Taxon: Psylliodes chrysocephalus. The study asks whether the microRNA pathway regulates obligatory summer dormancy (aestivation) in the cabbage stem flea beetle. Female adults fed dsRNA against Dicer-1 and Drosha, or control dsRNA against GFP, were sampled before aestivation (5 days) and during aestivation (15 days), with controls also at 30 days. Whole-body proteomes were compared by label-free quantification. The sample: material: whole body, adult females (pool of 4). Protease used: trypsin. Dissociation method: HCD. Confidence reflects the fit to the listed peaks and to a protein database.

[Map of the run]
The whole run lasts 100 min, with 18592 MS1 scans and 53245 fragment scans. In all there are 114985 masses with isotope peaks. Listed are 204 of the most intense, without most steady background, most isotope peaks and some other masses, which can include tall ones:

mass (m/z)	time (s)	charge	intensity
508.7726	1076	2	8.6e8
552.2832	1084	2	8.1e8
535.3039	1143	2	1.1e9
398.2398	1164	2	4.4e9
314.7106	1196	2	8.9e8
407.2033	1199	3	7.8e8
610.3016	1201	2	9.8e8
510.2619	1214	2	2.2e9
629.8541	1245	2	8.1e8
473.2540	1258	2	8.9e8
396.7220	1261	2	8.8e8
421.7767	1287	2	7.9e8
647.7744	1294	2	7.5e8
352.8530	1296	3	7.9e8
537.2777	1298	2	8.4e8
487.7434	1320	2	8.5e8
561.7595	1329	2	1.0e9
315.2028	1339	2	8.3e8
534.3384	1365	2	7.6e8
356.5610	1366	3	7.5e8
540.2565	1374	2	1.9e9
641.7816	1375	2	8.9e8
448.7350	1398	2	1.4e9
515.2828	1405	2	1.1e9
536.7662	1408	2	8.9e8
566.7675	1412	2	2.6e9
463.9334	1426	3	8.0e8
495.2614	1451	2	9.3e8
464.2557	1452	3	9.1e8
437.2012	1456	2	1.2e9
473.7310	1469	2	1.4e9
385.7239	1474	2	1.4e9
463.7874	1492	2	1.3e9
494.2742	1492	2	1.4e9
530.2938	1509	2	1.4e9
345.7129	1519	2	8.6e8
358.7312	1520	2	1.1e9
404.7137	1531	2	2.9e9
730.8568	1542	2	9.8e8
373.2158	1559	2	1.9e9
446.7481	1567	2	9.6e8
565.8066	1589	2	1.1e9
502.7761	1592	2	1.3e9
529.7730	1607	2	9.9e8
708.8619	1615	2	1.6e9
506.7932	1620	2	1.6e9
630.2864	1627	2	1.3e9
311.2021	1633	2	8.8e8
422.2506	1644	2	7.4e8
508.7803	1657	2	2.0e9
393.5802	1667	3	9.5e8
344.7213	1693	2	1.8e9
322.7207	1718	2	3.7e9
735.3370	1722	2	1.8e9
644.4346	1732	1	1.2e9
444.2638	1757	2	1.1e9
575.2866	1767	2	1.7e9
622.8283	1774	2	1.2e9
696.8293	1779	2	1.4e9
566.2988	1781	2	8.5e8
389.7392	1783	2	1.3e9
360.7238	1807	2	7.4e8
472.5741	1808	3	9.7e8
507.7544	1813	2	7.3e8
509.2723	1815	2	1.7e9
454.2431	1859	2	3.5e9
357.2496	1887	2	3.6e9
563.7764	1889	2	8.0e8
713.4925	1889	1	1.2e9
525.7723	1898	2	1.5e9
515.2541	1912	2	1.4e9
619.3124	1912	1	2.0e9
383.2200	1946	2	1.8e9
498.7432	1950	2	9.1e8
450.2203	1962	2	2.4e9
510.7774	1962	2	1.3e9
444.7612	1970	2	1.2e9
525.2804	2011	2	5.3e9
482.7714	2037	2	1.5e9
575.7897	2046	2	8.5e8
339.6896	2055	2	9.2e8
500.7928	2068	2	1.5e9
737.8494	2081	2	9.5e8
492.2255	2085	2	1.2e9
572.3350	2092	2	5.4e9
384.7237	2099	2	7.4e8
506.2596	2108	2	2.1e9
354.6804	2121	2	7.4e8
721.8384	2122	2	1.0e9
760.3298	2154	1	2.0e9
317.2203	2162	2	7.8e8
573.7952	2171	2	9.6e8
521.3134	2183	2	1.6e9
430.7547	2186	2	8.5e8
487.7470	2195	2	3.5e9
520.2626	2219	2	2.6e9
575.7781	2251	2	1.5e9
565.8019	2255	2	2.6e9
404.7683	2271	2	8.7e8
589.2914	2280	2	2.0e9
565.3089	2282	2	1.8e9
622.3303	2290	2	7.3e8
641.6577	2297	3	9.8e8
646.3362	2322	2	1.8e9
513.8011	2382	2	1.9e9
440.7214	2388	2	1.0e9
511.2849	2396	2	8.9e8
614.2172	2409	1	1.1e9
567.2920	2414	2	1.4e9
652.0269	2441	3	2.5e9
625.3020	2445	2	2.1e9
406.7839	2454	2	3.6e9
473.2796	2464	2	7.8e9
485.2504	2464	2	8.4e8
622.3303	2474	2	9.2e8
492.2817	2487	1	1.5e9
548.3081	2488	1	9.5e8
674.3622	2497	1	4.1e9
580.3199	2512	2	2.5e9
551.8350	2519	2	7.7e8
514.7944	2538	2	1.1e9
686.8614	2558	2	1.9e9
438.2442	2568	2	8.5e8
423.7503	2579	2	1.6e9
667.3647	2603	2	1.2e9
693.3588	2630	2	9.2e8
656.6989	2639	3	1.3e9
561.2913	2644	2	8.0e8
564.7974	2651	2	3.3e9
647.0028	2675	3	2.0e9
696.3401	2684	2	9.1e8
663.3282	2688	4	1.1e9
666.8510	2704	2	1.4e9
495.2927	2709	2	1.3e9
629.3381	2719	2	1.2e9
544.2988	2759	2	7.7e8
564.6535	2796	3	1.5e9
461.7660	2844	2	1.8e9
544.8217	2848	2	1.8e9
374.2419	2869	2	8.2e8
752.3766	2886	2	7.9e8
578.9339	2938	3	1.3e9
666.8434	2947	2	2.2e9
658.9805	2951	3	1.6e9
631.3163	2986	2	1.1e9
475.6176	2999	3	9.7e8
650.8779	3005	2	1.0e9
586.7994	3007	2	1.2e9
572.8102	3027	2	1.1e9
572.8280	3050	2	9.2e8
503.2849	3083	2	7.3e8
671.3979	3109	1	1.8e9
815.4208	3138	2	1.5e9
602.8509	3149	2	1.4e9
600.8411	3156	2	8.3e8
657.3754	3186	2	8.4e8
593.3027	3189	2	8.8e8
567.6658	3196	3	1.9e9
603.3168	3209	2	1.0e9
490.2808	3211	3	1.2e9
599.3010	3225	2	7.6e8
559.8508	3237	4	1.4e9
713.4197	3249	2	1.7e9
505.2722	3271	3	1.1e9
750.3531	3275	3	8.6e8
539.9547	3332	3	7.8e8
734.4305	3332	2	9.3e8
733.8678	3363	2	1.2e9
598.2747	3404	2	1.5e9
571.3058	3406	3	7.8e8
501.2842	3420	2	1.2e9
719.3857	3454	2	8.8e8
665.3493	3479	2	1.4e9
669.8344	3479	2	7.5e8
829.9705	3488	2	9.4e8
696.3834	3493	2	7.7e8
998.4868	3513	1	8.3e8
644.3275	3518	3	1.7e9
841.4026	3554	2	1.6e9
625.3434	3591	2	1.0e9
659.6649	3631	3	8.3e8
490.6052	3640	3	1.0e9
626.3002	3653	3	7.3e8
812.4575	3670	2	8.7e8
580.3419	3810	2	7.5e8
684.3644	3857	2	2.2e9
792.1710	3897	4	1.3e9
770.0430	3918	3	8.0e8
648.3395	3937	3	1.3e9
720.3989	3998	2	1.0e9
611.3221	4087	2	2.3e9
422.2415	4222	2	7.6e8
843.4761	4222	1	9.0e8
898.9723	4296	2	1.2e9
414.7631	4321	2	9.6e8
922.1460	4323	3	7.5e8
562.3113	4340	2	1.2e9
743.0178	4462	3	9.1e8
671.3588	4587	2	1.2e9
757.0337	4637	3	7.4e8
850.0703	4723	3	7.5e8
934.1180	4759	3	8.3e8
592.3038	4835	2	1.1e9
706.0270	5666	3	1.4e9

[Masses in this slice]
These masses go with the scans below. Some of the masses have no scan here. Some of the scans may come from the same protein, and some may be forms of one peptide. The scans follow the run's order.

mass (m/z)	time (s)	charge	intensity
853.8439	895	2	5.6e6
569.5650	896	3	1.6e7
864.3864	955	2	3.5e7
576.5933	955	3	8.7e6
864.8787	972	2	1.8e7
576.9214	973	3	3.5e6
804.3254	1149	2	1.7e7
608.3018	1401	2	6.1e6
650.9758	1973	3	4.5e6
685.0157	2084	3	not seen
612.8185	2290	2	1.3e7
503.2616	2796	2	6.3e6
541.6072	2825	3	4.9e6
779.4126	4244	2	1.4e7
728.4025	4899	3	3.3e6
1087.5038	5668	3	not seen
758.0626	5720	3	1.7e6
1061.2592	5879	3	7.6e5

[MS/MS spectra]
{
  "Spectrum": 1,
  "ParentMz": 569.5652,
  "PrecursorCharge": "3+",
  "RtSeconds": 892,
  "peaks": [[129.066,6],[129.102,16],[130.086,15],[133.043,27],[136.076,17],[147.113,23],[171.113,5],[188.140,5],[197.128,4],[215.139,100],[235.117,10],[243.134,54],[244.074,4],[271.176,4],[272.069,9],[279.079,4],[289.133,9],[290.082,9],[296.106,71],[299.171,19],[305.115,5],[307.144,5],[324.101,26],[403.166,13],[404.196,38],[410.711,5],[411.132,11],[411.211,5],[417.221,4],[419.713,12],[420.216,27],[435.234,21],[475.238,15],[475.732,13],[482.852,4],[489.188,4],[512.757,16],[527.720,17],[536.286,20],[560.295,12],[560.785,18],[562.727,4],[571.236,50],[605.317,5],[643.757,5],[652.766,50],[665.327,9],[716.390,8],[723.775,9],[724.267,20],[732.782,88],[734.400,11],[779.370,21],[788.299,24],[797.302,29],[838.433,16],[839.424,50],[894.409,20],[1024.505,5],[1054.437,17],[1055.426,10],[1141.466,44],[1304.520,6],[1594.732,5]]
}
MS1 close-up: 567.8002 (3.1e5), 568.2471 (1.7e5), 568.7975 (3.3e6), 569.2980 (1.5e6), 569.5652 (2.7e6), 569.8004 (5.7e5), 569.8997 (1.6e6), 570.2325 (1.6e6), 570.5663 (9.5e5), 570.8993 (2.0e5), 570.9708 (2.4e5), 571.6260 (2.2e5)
Assignment: LEC[+57.0215]YSC[+57.0215]DNETC[+57.0215]KK - 95%
Source protein: Protein quiver (PSYICH_LOCUS7577, A0A9P0CNE8)
Fragment matches: {"y1-H2O": 129.102, "y1-NH3": 130.086, "Imm-C(cam)": 133.043, "Imm-Y": 136.076, "y1": 147.113, "a2": 215.139, "b2": 243.134, "EC[+57.0215]-H2O internal": 272.069, "C[+57.0215]K internal": 289.133, "EC[+57.0215] internal": 290.082, "C[+57.0215]Y-CO internal": 296.106, "C[+57.0215]Y internal": 324.101, "b3": 403.166, "C[+57.0215]YS internal": 411.132, "y3": 435.234, "y8 2+": 527.720, "y4": 536.286, "y9-NH3 2+": 562.727, "y9 2+": 571.236, "y10-H2O 2+": 643.757, "y10 2+": 652.766, "y5": 665.327, "y11-H2O 2+": 723.775, "y11-NH3 2+": 724.267, "y11 2+": 732.782, "y6": 779.370, "y12-H2O 2+": 788.299, "y12 2+": 797.302, "y7": 894.409, "y8": 1054.437, "y9": 1141.466, "y10": 1304.520}

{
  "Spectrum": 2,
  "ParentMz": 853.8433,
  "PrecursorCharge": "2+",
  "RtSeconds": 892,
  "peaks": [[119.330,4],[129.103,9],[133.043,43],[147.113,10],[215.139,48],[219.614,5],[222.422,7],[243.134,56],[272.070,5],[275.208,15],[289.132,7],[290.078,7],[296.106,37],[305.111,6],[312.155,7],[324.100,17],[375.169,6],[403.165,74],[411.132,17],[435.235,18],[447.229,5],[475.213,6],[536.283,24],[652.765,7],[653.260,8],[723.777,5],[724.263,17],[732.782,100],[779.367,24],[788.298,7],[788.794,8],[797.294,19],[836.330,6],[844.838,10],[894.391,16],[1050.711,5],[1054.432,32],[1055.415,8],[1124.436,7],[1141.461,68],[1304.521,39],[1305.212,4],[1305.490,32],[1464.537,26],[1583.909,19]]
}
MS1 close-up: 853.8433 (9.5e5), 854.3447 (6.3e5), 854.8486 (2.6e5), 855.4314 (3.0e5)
The same neutral mass as scan 1, in a different charge state and at about the same time. The peaks in common include that scan's y6, y7, y8, y9, y10, y10 2+, y11 2+ and y12 2+.
Assignment: LEC[+57.0215]YSC[+57.0215]DNETC[+57.0215]KK - 99%
Source protein: Protein quiver (PSYICH_LOCUS7577, A0A9P0CNE8)
Fragment matches: {"y1-H2O": 129.103, "Imm-C(cam)": 133.043, "y1": 147.113, "a2": 215.139, "b2": 243.134, "EC[+57.0215]-H2O internal": 272.070, "y2": 275.208, "C[+57.0215]K internal": 289.132, "EC[+57.0215] internal": 290.078, "C[+57.0215]Y-CO internal": 296.106, "C[+57.0215]Y internal": 324.100, "a3": 375.169, "b3": 403.165, "C[+57.0215]YS internal": 411.132, "y3": 435.235, "y4": 536.283, "y10 2+": 652.765, "b5": 653.260, "y11-H2O 2+": 723.777, "y11-NH3 2+": 724.263, "y11 2+": 732.782, "y6": 779.367, "y12-H2O 2+": 788.298, "y12-NH3 2+": 788.794, "y12 2+": 797.294, "precursor-H2O 2+": 844.838, "y7": 894.391, "y8": 1054.432, "y9-NH3": 1124.436, "y9": 1141.461, "y10": 1304.521, "y11": 1464.537}

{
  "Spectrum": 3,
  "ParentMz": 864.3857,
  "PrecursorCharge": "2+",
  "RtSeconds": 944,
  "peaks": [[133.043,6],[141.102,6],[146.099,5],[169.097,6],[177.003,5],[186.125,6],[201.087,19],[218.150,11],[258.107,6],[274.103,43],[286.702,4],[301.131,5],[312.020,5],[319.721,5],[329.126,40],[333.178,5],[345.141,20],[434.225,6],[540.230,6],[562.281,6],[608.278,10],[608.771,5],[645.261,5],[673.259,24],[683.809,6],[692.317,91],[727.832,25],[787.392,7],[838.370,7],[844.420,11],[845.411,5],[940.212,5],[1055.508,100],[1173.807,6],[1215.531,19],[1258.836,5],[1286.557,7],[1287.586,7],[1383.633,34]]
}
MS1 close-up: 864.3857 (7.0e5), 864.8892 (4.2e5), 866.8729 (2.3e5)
Assignment: SGEAPAC[+57.0215]PNGPQGATDAK - 99%
Source protein: Protein quiver (PSYICH_LOCUS7577, A0A9P0CNE8)
Fragment matches: {"Imm-C(cam)": 133.043, "AP-CO internal": 141.102, "AP internal": 169.097, "EA internal": 201.087, "y2": 218.150, "GEA internal": 258.107, "b3": 274.103, "PAC[+57.0215] internal": 329.126, "y3": 333.178, "b4": 345.141, "y4": 434.225, "y6": 562.281, "y12 2+": 608.278, "a7": 645.261, "b7": 673.259, "y14-NH3 2+": 683.809, "y14 2+": 692.317, "y15 2+": 727.832, "y8": 787.392, "y9": 844.420, "y11": 1055.508, "y12": 1215.531, "y13": 1286.557, "y14": 1383.633}

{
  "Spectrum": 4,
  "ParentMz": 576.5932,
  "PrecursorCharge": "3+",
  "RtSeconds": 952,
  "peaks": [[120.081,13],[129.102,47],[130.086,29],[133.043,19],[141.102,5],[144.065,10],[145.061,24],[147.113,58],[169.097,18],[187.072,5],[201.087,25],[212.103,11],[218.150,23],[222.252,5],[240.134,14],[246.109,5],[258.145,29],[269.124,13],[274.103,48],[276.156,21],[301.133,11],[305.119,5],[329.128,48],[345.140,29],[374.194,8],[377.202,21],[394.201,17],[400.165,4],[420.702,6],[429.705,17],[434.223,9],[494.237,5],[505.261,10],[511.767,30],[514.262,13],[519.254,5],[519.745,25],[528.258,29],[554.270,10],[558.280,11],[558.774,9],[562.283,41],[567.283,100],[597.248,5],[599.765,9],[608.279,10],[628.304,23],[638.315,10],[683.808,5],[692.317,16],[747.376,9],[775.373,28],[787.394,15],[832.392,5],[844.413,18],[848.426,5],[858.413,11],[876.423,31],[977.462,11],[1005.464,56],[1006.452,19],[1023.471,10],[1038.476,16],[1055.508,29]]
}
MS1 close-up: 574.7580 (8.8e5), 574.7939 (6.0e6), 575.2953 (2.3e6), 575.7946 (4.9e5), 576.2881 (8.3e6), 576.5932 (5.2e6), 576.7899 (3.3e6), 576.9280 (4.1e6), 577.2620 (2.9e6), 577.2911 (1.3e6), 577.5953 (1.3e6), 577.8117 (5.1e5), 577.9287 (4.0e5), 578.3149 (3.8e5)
Same neutral mass as scan 3, at another charge and at about the same time. The peaks in common include that scan's y2, y4, y6, y8, y9, y11, y12 2+ and y14 2+.
Assignment: SGEAPAC[+57.0215]PNGPQGATDAK - 99%
Source protein: Protein quiver (PSYICH_LOCUS7577, A0A9P0CNE8)
Fragment matches: {"y1-H2O": 129.102, "y1-NH3": 130.086, "Imm-C(cam)": 133.043, "b2": 145.061, "y1": 147.113, "y2": 218.150, "APA internal": 240.134, "a3": 246.109, "PNG internal": 269.124, "b3": 274.103, "PAC[+57.0215] internal": 329.128, "b4": 345.140, "y8 2+": 394.201, "APAC[+57.0215] internal": 400.165, "y4": 434.223, "PNGPQ internal": 494.237, "y5": 505.261, "y11-H2O 2+": 519.254, "y11-NH3 2+": 519.745, "y11 2+": 528.258, "y6": 562.283, "PAC[+57.0215]PNG internal": 597.248, "y12-NH3 2+": 599.765, "y12 2+": 608.279, "y14-NH3 2+": 683.808, "y14 2+": 692.317, "y8": 787.394, "y9": 844.413, "y11-NH3": 1038.476, "y11": 1055.508}
Probable co-eluting peptide: ERVENFTEK (2+), giving y2 276.156, y3 377.202, b4 514.262, b5 628.304, y5 638.315, b6 775.373, b7 876.423, b8 1005.464

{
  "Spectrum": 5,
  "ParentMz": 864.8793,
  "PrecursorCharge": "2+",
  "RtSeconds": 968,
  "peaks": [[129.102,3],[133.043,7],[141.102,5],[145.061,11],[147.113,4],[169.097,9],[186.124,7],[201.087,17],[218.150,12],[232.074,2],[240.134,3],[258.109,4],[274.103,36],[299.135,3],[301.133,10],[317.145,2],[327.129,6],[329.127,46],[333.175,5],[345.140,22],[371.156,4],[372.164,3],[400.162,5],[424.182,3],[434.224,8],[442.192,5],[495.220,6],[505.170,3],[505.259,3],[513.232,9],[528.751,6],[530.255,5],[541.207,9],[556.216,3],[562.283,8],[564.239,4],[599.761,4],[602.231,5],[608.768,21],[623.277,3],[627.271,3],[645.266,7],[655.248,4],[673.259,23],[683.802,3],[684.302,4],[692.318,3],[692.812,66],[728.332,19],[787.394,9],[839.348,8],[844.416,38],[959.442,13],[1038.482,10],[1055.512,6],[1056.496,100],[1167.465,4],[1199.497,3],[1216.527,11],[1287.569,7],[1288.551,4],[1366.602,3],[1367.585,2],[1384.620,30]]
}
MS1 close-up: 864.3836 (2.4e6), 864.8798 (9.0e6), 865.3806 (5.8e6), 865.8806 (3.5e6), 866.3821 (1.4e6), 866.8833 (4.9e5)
Against scan 4, this peptide measures about 0.99 Da heavier. The peaks in common include that scan's b4, y1, y2, y4, y5, y6, y8 and y9. Shifted by that mass, divided by the ion's charge: scan 4's y11 to 1056.496, y11 2+ to 528.751, y12 2+ to 608.768, y14 2+ to 692.812.
Assignment: SGEAPAC[+57.0215]PN[+0.9840]GPQGATDAK - 99%
Source protein: Protein quiver (PSYICH_LOCUS7577, A0A9P0CNE8)
Fragment matches: {"y1-H2O": 129.102, "Imm-C(cam)": 133.043, "AP-CO internal": 141.102, "b2": 145.061, "y1": 147.113, "AP internal": 169.097, "EA internal": 201.087, "y2": 218.150, "AC[+57.0215] internal": 232.074, "APA internal": 240.134, "GEA internal": 258.109, "b3": 274.103, "a4": 317.145, "b4-H2O": 327.129, "PAC[+57.0215] internal": 329.127, "y3": 333.175, "b4": 345.140, "APAC[+57.0215] internal": 400.162, "b5-H2O": 424.182, "y4": 434.224, "b5": 442.192, "b6-H2O": 495.220, "y5": 505.259, "b6": 513.232, "y11 2+": 528.751, "PAC[+57.0215]PN[+0.9840] internal": 541.207, "y6": 562.283, "y12-H2O 2+": 599.761, "y12 2+": 608.768, "a7": 645.266, "b7-H2O": 655.248, "b7": 673.259, "y14-H2O 2+": 683.802, "y14-NH3 2+": 684.302, "y14 2+": 692.812, "y15 2+": 728.332, "y8": 787.394, "y9": 844.416, "y10": 959.442, "y11-H2O": 1038.482, "y11": 1056.496, "b12": 1167.465, "y12-NH3": 1199.497, "y12": 1216.527, "y13": 1287.569, "y14-H2O": 1366.602, "y14-NH3": 1367.585, "y14": 1384.620}

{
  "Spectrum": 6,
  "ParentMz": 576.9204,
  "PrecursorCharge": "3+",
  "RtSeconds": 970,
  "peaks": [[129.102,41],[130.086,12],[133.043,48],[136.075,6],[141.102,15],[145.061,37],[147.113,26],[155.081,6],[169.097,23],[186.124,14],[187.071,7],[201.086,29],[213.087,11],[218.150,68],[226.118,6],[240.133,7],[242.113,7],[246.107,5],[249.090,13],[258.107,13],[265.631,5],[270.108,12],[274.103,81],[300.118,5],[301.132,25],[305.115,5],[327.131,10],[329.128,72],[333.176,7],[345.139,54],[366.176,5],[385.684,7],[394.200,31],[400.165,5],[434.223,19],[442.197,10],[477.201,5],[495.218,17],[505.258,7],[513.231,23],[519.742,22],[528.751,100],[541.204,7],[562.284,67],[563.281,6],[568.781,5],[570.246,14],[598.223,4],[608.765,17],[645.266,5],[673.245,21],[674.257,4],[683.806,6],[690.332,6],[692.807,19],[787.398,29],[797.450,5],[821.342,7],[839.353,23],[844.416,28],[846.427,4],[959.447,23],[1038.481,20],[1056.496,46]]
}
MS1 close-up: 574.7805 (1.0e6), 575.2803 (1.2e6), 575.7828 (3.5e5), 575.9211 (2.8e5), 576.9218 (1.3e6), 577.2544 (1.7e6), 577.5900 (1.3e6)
The same neutral mass as scan 5, in a different charge state and at about the same time. Recurring here: scan 5's y6, y8, y9, y10, y11, y11 2+, y12 2+ and y14 2+.
Assignment: SGEAPAC[+57.0215]PN[+0.9840]GPQGATDAK - 99%
Source protein: Protein quiver (PSYICH_LOCUS7577, A0A9P0CNE8)
Fragment matches: {"y1-H2O": 129.102, "y1-NH3": 130.086, "Imm-C(cam)": 133.043, "AP-CO internal": 141.102, "b2": 145.061, "y1": 147.113, "GP internal": 155.081, "AP internal": 169.097, "GE internal": 187.071, "EA internal": 201.086, "PN[+0.9840] internal": 213.087, "y2": 218.150, "PQ internal": 226.118, "APA internal": 240.133, "a3": 246.107, "GEA internal": 258.107, "PN[+0.9840]G internal": 270.108, "b3": 274.103, "b4-H2O": 327.131, "PAC[+57.0215] internal": 329.128, "y3": 333.176, "b4": 345.139, "y8-NH3 2+": 385.684, "y8 2+": 394.200, "APAC[+57.0215] internal": 400.165, "y4": 434.223, "b5": 442.197, "b6-H2O": 495.218, "y5": 505.258, "b6": 513.231, "y11-H2O 2+": 519.742, "y11 2+": 528.751, "PAC[+57.0215]PN[+0.9840] internal": 541.204, "y6": 562.284, "y12 2+": 608.765, "y14-H2O 2+": 683.806, "y7": 690.332, "y14 2+": 692.807, "y8": 787.398, "y9": 844.416, "y10": 959.447, "y11-H2O": 1038.481, "y11": 1056.496}

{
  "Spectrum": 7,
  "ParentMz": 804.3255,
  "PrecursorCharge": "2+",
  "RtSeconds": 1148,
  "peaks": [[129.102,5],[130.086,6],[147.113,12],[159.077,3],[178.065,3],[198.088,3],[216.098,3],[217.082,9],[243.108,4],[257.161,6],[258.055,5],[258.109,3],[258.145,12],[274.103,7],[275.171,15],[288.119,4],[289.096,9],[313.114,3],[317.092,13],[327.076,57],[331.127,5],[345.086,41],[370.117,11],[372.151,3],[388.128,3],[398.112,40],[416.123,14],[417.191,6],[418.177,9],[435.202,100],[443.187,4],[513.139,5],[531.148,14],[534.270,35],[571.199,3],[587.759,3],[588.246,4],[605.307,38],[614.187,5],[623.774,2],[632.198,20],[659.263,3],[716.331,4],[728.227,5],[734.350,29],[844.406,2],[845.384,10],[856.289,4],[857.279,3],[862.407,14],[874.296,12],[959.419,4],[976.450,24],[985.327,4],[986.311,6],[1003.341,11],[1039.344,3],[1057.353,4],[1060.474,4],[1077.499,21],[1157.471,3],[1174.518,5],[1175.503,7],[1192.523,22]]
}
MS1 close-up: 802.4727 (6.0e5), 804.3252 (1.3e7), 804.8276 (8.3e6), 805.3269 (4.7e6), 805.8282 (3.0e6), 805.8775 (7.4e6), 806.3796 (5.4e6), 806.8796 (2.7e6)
Assignment: C[+39.9949]GGSADTNQEAVC[+57.0215]QK - 70%
Source protein: Protein quiver (PSYICH_LOCUS7577, A0A9P0CNE8), if the peptide is right
Fragment matches: {"y1-H2O": 129.102, "y1-NH3": 130.086, "y1": 147.113, "SA internal": 159.077, "TN-H2O internal": 198.088, "TN internal": 216.098, "DT internal": 217.082, "NQ internal": 243.108, "y2-H2O": 257.161, "b3": 258.055, "QE internal": 258.109, "y2-NH3": 258.145, "SAD internal": 274.103, "y2": 275.171, "ADT internal": 288.119, "C[+57.0215]Q internal": 289.096, "DTN-H2O internal": 313.114, "a4": 317.092, "b4-H2O": 327.076, "DTN internal": 331.127, "b4": 345.086, "NQE internal": 372.151, "a5": 388.128, "b5-H2O": 398.112, "b5": 416.123, "y3-H2O": 417.191, "y3-NH3": 418.177, "y3": 435.202, "NQEA internal": 443.187, "b6-H2O": 513.139, "b6": 531.148, "y4": 534.270, "y10-H2O 2+": 587.759, "y5": 605.307, "b7-H2O": 614.187, "y11-NH3 2+": 623.774, "b7": 632.198, "b8-H2O": 728.227, "y6": 734.350, "y7-NH3": 845.384, "b9-H2O": 856.289, "b9-NH3": 857.279, "y7": 862.407, "b9": 874.296, "y8-NH3": 959.419, "y8": 976.450, "b10-H2O": 985.327, "b10-NH3": 986.311, "b10": 1003.341, "b11-NH3": 1057.353, "y9-NH3": 1060.474, "y9": 1077.499, "y10-H2O": 1174.518, "y10-NH3": 1175.503, "y10": 1192.523}

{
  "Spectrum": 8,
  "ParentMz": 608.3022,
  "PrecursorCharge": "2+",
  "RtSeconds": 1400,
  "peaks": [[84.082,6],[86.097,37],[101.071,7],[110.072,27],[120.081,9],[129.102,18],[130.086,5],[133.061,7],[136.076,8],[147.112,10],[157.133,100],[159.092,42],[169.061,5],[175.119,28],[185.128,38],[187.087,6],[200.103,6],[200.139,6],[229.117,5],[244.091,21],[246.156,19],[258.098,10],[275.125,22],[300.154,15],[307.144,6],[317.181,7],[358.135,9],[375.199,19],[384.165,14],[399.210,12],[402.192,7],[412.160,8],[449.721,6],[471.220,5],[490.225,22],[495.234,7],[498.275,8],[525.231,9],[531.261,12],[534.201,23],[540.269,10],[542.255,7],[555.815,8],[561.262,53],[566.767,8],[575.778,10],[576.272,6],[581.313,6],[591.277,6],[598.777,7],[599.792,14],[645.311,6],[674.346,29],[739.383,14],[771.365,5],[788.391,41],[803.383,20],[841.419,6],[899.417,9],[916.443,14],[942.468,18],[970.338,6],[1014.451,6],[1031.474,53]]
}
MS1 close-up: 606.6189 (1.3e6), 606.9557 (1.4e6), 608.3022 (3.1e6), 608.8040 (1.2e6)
Assignment: AIDQNLADEAR - 99%
Source protein: Uncharacterized protein (PSYICH_LOCUS6409, A0A9P0G867)
Fragment matches: {"Imm-L/I": 86.097, "Imm-Q": 101.071, "a2": 157.133, "y1": 175.119, "b2": 185.128, "ID internal": 229.117, "DQ internal": 244.091, "y2": 246.156, "b3": 300.154, "DQN internal": 358.135, "y3": 375.199, "y8-H2O 2+": 449.721, "IDQN internal": 471.220, "y4": 490.225, "b5-NH3": 525.231, "b5": 542.255, "y5": 561.262, "precursor-NH3 2+": 599.792, "y6": 674.346, "y7-NH3": 771.365, "y7": 788.391, "y8-NH3": 899.417, "y8": 916.443, "y9-NH3": 1014.451, "y9": 1031.474}

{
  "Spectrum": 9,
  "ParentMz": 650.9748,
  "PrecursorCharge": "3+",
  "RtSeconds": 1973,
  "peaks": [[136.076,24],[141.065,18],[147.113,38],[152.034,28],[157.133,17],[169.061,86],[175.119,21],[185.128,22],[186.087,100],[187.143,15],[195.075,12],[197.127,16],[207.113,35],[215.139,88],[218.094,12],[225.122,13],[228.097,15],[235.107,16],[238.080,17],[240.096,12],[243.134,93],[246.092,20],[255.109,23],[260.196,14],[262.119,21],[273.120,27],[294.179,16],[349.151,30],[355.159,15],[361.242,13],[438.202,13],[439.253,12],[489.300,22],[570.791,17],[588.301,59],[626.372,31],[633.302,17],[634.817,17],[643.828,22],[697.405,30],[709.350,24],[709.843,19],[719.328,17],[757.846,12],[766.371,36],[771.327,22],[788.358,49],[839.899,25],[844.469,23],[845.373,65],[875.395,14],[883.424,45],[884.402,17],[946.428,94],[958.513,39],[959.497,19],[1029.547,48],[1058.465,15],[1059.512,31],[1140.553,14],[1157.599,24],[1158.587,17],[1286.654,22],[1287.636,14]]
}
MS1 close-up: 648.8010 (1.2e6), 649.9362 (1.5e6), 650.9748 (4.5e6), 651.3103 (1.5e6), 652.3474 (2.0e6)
Assignment: GQSFNMEQANFAHQTLK - 99%
Source protein: Charged multivesicular body protein 5 (PSYICH_LOCUS10652, A0A9P0D1F9)
Fragment matches: {"y1": 147.113, "b2-NH3": 169.061, "b2": 186.087, "TL-CO internal": 187.143, "TL-H2O internal": 197.127, "SF-CO internal": 207.113, "TL internal": 215.139, "NM-CO internal": 218.094, "SF internal": 235.107, "NM internal": 246.092, "b3-H2O": 255.109, "y2": 260.196, "FN internal": 262.119, "b3": 273.120, "SFN internal": 349.151, "y3": 361.242, "y4": 489.300, "y10-NH3 2+": 570.791, "y5": 626.372, "y11-H2O 2+": 634.817, "y11 2+": 643.828, "y6": 697.405, "y12 2+": 709.350, "y13-NH3 2+": 757.846, "y13 2+": 766.371, "y14 2+": 839.899, "y7": 844.469, "y15 2+": 883.424, "y8": 958.513, "y9": 1029.547, "y10": 1157.599, "y11": 1286.654}

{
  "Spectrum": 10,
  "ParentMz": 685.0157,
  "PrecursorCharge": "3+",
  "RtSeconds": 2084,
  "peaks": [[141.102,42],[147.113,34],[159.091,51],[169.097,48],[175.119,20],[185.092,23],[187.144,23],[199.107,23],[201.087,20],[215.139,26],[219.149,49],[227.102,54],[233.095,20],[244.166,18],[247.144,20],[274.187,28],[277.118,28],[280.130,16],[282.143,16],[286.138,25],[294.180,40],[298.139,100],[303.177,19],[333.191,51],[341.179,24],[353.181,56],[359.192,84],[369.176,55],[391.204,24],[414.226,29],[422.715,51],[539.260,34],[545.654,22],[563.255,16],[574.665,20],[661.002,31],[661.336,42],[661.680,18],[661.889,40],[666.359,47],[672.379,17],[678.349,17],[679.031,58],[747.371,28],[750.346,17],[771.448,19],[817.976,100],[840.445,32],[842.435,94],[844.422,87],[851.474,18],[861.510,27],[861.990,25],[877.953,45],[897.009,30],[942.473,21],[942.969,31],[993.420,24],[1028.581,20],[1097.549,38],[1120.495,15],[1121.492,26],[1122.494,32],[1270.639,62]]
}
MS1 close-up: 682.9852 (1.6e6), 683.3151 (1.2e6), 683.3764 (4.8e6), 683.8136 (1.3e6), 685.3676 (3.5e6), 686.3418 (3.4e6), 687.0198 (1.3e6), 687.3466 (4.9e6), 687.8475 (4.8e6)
Assignment: APEAPSTKPESLPSGMLPDK isolated at M+1 - 90%
Source protein: Charged multivesicular body protein 5 (PSYICH_LOCUS10652, A0A9P0D1F9)
Fragment matches: {"a2": 141.102, "y1": 147.113, "b2": 169.097, "b3-H2O": 280.130, "PST internal": 286.138, "b3": 298.139, "y3-H2O": 341.179, "y3": 359.192, "b4": 369.176, "y8 2+": 422.715, "b11-H2O 2+": 539.260, "y19 3+": 661.002, "y19 3+ M+1": 661.336, "y7": 747.371, "y16 2+": 842.435, "y8": 844.422, "y17 2+": 877.953, "y18 2+": 942.473, "y18 2+ M+1": 942.969, "y12": 1270.639}

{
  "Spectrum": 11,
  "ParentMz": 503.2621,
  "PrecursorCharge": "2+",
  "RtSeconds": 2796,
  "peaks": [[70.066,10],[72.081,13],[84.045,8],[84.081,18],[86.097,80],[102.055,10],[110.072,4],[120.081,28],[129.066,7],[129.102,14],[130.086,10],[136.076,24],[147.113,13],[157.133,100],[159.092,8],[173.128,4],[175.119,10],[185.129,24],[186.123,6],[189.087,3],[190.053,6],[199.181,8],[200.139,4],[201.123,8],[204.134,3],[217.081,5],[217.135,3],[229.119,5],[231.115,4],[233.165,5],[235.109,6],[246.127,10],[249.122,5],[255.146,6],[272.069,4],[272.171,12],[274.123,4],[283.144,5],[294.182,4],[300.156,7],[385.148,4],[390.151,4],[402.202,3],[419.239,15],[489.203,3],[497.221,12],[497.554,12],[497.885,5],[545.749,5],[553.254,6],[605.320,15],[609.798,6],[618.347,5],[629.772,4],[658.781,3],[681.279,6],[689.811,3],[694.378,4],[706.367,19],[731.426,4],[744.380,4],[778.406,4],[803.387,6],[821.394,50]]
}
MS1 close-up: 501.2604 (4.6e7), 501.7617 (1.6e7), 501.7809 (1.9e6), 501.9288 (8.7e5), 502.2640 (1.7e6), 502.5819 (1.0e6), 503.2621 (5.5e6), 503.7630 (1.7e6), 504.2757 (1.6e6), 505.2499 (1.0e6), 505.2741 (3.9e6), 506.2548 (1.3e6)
Assignment: AIDTWFPR - 99%
Source protein: TOG domain-containing protein (PSYICH_LOCUS787, A0A9P0G645)
Fragment matches: {"Imm-P": 70.066, "Imm-L/I": 86.097, "Imm-F": 120.081, "a2": 157.133, "Imm-W": 159.092, "y1": 175.119, "b2": 185.129, "DT-CO internal": 189.087, "ID-CO internal": 201.123, "DT internal": 217.081, "ID internal": 229.119, "y2-NH3": 255.146, "y2": 272.171, "b3": 300.156, "y3": 419.239, "y4": 605.320, "y5": 706.367, "y6-H2O": 803.387, "y6": 821.394}

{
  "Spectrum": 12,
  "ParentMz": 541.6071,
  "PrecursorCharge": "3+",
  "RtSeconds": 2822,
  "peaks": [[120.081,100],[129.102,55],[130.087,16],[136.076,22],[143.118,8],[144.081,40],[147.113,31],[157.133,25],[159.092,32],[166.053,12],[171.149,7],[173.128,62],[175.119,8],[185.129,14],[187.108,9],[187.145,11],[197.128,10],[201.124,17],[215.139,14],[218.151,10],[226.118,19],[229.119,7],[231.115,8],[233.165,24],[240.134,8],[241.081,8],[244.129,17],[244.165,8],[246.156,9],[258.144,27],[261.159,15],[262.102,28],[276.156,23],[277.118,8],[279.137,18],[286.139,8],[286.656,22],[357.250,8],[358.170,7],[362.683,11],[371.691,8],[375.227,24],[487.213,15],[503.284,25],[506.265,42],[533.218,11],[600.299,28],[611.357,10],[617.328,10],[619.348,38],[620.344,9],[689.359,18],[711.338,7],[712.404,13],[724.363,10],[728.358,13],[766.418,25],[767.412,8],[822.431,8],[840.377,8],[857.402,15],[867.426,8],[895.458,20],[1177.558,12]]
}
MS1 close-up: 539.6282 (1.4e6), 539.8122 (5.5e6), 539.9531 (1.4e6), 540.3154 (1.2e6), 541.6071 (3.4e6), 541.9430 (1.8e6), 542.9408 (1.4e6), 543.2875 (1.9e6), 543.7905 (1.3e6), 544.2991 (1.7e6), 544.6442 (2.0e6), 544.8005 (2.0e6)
Assignment: GGDKELQEFLMVEK - 99%
Source protein: Mitochondrial import inner membrane translocase subunit (PSYICH_LOCUS1015, A0A9P0CFH7)
Fragment matches: {"Imm-F": 120.081, "y1-H2O": 129.102, "y1-NH3": 130.087, "y1": 147.113, "y2-H2O": 258.144, "y2": 276.156, "b4": 358.170, "y3": 375.227, "b5": 487.213, "y4": 506.265, "b6": 600.299, "y5": 619.348, "b7-NH3": 711.338, "b7": 728.358, "y6": 766.418, "b8-NH3": 840.377, "b8": 857.402, "y7": 895.458}

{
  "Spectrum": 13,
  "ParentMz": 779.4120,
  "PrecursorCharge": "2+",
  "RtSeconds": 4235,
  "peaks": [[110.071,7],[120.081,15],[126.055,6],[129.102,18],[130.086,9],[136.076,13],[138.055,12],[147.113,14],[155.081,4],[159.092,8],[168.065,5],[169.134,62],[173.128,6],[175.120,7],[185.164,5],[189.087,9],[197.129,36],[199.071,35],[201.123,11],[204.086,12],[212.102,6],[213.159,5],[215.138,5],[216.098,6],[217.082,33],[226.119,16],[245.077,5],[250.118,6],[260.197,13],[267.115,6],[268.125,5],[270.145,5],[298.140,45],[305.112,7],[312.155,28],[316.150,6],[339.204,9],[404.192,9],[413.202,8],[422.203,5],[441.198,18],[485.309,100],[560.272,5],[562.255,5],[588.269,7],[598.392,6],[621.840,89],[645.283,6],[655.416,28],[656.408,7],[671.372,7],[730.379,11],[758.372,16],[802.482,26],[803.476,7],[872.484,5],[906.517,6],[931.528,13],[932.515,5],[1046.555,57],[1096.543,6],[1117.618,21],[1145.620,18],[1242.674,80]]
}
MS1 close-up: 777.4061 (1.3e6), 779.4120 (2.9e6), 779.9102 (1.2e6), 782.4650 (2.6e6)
Assignment: DTVPVDEFGLPQLK - 99%
Source protein: Charged multivesicular body protein 5 (PSYICH_LOCUS10652, A0A9P0D1F9)
Fragment matches: {"Imm-F": 120.081, "y1-H2O": 129.102, "y1-NH3": 130.086, "y1": 147.113, "VP-CO internal": 169.134, "TV-CO internal": 173.128, "a2": 189.087, "VP internal": 197.129, "b2-H2O": 199.071, "TV internal": 201.123, "b2": 217.082, "PQ internal": 226.119, "DE internal": 245.077, "y2": 260.197, "b3-H2O": 298.140, "PVD internal": 312.155, "b3": 316.150, "LPQ internal": 339.204, "b4": 413.202, "PVDE internal": 441.198, "y4": 485.309, "PVDEF internal": 588.269, "y5": 598.392, "y11 2+": 621.840, "y6": 655.416, "y12 2+": 671.372, "y7": 802.482, "y8": 931.528, "y9": 1046.555, "y10": 1145.620, "y11": 1242.674}

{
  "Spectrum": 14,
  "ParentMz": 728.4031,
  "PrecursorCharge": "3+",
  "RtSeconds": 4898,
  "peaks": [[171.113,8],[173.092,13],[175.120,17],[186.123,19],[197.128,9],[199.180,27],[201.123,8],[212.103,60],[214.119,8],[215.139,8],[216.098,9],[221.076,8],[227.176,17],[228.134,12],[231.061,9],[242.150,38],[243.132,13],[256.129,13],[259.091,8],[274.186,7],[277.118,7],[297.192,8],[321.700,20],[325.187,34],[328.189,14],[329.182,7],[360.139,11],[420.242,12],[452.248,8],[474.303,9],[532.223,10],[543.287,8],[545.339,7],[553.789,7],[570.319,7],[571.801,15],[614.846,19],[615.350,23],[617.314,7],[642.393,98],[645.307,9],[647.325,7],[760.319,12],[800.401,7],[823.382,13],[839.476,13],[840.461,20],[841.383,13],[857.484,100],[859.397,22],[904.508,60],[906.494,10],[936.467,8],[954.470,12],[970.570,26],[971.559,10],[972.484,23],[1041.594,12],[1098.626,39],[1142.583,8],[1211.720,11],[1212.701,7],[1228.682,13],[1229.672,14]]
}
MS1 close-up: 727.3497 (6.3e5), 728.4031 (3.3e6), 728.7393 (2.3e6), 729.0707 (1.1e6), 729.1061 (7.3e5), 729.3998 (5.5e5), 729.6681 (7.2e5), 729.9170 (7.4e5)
Assignment: ATTEEIDVLLGALQSPATVVR - 99%
Source protein: TOG domain-containing protein (PSYICH_LOCUS787, A0A9P0G645)
Fragment matches: {"LG internal": 171.113, "b2": 173.092, "y1": 175.120, "LL-CO internal": 199.180, "TV internal": 201.123, "EI-CO internal": 215.139, "QS internal": 216.098, "LL internal": 227.176, "LQ internal": 242.150, "EI internal": 243.132, "b3-H2O": 256.129, "EE internal": 259.091, "y2": 274.186, "y6 2+": 321.700, "IDV internal": 328.189, "LQS internal": 329.182, "TEE internal": 360.139, "y8-H2O 2+": 420.242, "y4": 474.303, "b5": 532.223, "y5": 545.339, "a6": 617.314, "y6": 642.393, "b6": 645.307, "y8-H2O": 839.476, "y8-NH3": 840.461, "b8-H2O": 841.383, "y8": 857.484, "b8": 859.397, "b9-H2O": 954.470, "y9": 970.570, "b9": 972.484, "y10": 1041.594, "y11": 1098.626, "b11": 1142.583, "y12": 1211.720}

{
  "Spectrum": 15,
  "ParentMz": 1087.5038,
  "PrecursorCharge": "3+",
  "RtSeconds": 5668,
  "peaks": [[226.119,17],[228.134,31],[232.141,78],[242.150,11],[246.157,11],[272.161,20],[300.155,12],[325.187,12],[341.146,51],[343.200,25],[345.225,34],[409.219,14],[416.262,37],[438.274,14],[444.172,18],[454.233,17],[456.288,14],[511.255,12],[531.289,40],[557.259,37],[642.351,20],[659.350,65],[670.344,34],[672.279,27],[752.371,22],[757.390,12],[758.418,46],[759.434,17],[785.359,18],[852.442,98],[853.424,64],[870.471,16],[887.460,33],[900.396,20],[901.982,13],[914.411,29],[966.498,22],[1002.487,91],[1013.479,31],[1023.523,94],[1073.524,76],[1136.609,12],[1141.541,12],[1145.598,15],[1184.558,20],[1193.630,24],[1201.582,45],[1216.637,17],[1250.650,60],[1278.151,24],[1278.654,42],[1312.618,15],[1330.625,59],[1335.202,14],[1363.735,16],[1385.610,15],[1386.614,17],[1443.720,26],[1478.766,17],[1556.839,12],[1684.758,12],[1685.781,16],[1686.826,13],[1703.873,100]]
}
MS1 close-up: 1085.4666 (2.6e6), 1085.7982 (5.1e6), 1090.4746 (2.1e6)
Assignment: INVDDIDEVQDELADMLEQADEVQDALGR isolated at M+2 - 99%
Source protein: Charged multivesicular body protein 5 (PSYICH_LOCUS10652, A0A9P0D1F9)
Fragment matches: {"b2": 228.134, "y2": 232.141, "ALG internal": 242.150, "LAD internal": 300.155, "y3": 345.225, "y4": 416.262, "NVDD internal": 444.172, "y5": 531.289, "b5": 557.259, "a6": 642.351, "y6": 659.350, "b6": 670.344, "y7": 758.418, "y8": 887.460, "b8": 914.411, "y9": 1002.487, "b9": 1013.479, "y10": 1073.524, "b10": 1141.541, "y11-NH3": 1184.558, "y11": 1201.582, "y12-H2O": 1312.618, "y12": 1330.625, "b12": 1385.610, "b12 M+1": 1386.614, "y13": 1443.720, "b15": 1684.758}

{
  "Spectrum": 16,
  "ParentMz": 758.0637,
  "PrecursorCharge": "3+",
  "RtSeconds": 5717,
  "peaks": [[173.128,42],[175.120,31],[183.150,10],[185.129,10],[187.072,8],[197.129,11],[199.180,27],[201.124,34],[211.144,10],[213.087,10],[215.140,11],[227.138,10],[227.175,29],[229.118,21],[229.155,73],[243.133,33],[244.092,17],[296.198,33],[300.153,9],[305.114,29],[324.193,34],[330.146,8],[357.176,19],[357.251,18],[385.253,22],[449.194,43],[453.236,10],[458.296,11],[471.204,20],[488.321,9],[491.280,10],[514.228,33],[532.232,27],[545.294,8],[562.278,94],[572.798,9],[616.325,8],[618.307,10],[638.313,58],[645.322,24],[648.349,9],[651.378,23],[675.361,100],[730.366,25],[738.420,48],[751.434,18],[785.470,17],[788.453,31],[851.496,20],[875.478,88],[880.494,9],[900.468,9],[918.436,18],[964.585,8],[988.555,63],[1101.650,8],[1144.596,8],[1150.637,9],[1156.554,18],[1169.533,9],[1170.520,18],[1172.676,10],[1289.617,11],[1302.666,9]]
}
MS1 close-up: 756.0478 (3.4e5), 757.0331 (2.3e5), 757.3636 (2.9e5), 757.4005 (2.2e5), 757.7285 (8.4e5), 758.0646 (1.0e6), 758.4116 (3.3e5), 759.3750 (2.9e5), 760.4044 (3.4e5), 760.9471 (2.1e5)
Assignment: TVFSDELDTLGELISYVTLR isolated at M+1 - 90%
Source protein: TOG domain-containing protein (PSYICH_LOCUS787, A0A9P0G645)
Fragment matches: {"a2": 173.128, "y1": 175.120, "b2": 201.124, "y4": 488.321, "b5-H2O": 532.232, "y5": 651.378, "y6": 738.420, "y7": 851.496, "y8": 964.585, "y10": 1150.637}

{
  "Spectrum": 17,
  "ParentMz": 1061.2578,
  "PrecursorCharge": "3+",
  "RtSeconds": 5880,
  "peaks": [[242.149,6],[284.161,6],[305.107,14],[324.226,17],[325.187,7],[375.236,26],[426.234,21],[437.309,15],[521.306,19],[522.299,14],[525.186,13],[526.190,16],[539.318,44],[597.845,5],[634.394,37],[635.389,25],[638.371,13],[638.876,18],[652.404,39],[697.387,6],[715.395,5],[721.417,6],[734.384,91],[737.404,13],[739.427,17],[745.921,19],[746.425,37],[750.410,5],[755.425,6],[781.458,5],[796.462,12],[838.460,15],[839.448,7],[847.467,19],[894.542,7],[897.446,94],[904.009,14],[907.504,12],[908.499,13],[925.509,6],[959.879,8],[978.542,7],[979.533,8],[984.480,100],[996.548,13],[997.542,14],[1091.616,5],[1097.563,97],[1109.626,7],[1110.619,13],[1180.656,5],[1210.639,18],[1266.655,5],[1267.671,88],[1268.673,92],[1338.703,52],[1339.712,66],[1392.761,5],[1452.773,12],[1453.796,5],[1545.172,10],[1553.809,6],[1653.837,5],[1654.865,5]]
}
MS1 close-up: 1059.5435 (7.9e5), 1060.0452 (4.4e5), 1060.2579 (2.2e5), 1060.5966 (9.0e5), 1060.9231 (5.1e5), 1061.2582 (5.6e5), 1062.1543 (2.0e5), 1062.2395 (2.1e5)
Assignment: unassigned

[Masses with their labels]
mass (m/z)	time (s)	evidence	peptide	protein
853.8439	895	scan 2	LEC[+57.0215]YSC[+57.0215]DNETC[+57.0215]KK	Protein quiver (A0A9P0CNE8)
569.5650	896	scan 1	LEC[+57.0215]YSC[+57.0215]DNETC[+57.0215]KK	Protein quiver (A0A9P0CNE8)
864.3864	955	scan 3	SGEAPAC[+57.0215]PNGPQGATDAK	Protein quiver (A0A9P0CNE8)
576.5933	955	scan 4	SGEAPAC[+57.0215]PNGPQGATDAK	Protein quiver (A0A9P0CNE8)
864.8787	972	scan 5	SGEAPAC[+57.0215]PN[+0.9840]GPQGATDAK	Protein quiver (A0A9P0CNE8)
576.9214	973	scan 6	SGEAPAC[+57.0215]PN[+0.9840]GPQGATDAK	Protein quiver (A0A9P0CNE8)
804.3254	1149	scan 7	C[+39.9949]GGSADTNQEAVC[+57.0215]QK (uncertain)	Protein quiver (A0A9P0CNE8), if the peptide is right
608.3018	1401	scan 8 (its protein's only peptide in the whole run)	AIDQNLADEAR	Uncharacterized protein (A0A9P0G867) (rests on one peptide)
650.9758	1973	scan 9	GQSFNMEQANFAHQTLK	Charged multivesicular body protein 5 (A0A9P0D1F9)
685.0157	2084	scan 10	APEAPSTKPESLPSGMLPDK isolated at M+1	Charged multivesicular body protein 5 (A0A9P0D1F9)
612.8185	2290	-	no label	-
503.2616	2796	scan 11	AIDTWFPR	TOG domain-containing protein (A0A9P0G645)
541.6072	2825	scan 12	GGDKELQEFLMVEK	Mitochondrial import inner membrane translocase subunit (A0A9P0CFH7)
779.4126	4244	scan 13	DTVPVDEFGLPQLK	Charged multivesicular body protein 5 (A0A9P0D1F9)
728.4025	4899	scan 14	ATTEEIDVLLGALQSPATVVR	TOG domain-containing protein (A0A9P0G645)
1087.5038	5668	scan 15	INVDDIDEVQDELADMLEQADEVQDALGR isolated at M+2	Charged multivesicular body protein 5 (A0A9P0D1F9)
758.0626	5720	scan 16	TVFSDELDTLGELISYVTLR isolated at M+1	TOG domain-containing protein (A0A9P0G645)
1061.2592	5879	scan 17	no label	-

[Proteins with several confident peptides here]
- Scans 1, 2, 3, 4, 5 and 6: 2 peptides of Protein quiver (PSYICH_LOCUS7577, A0A9P0CNE8). These scans cover residues 20-32 and 78-95 of its 131 residues. Scan 7 may belong here too.
- Scans 9, 10, 13 and 15: 4 peptides of Charged multivesicular body protein 5 (PSYICH_LOCUS10652, A0A9P0D1F9). These scans cover residues 84-100, 123-151, 189-208 and 212-225 of its 225 residues.
- Scans 11, 14 and 16: 3 peptides of TOG domain-containing protein (PSYICH_LOCUS787, A0A9P0G645). These scans cover residues 451-470, 618-638 and 765-772 of its 2201 residues.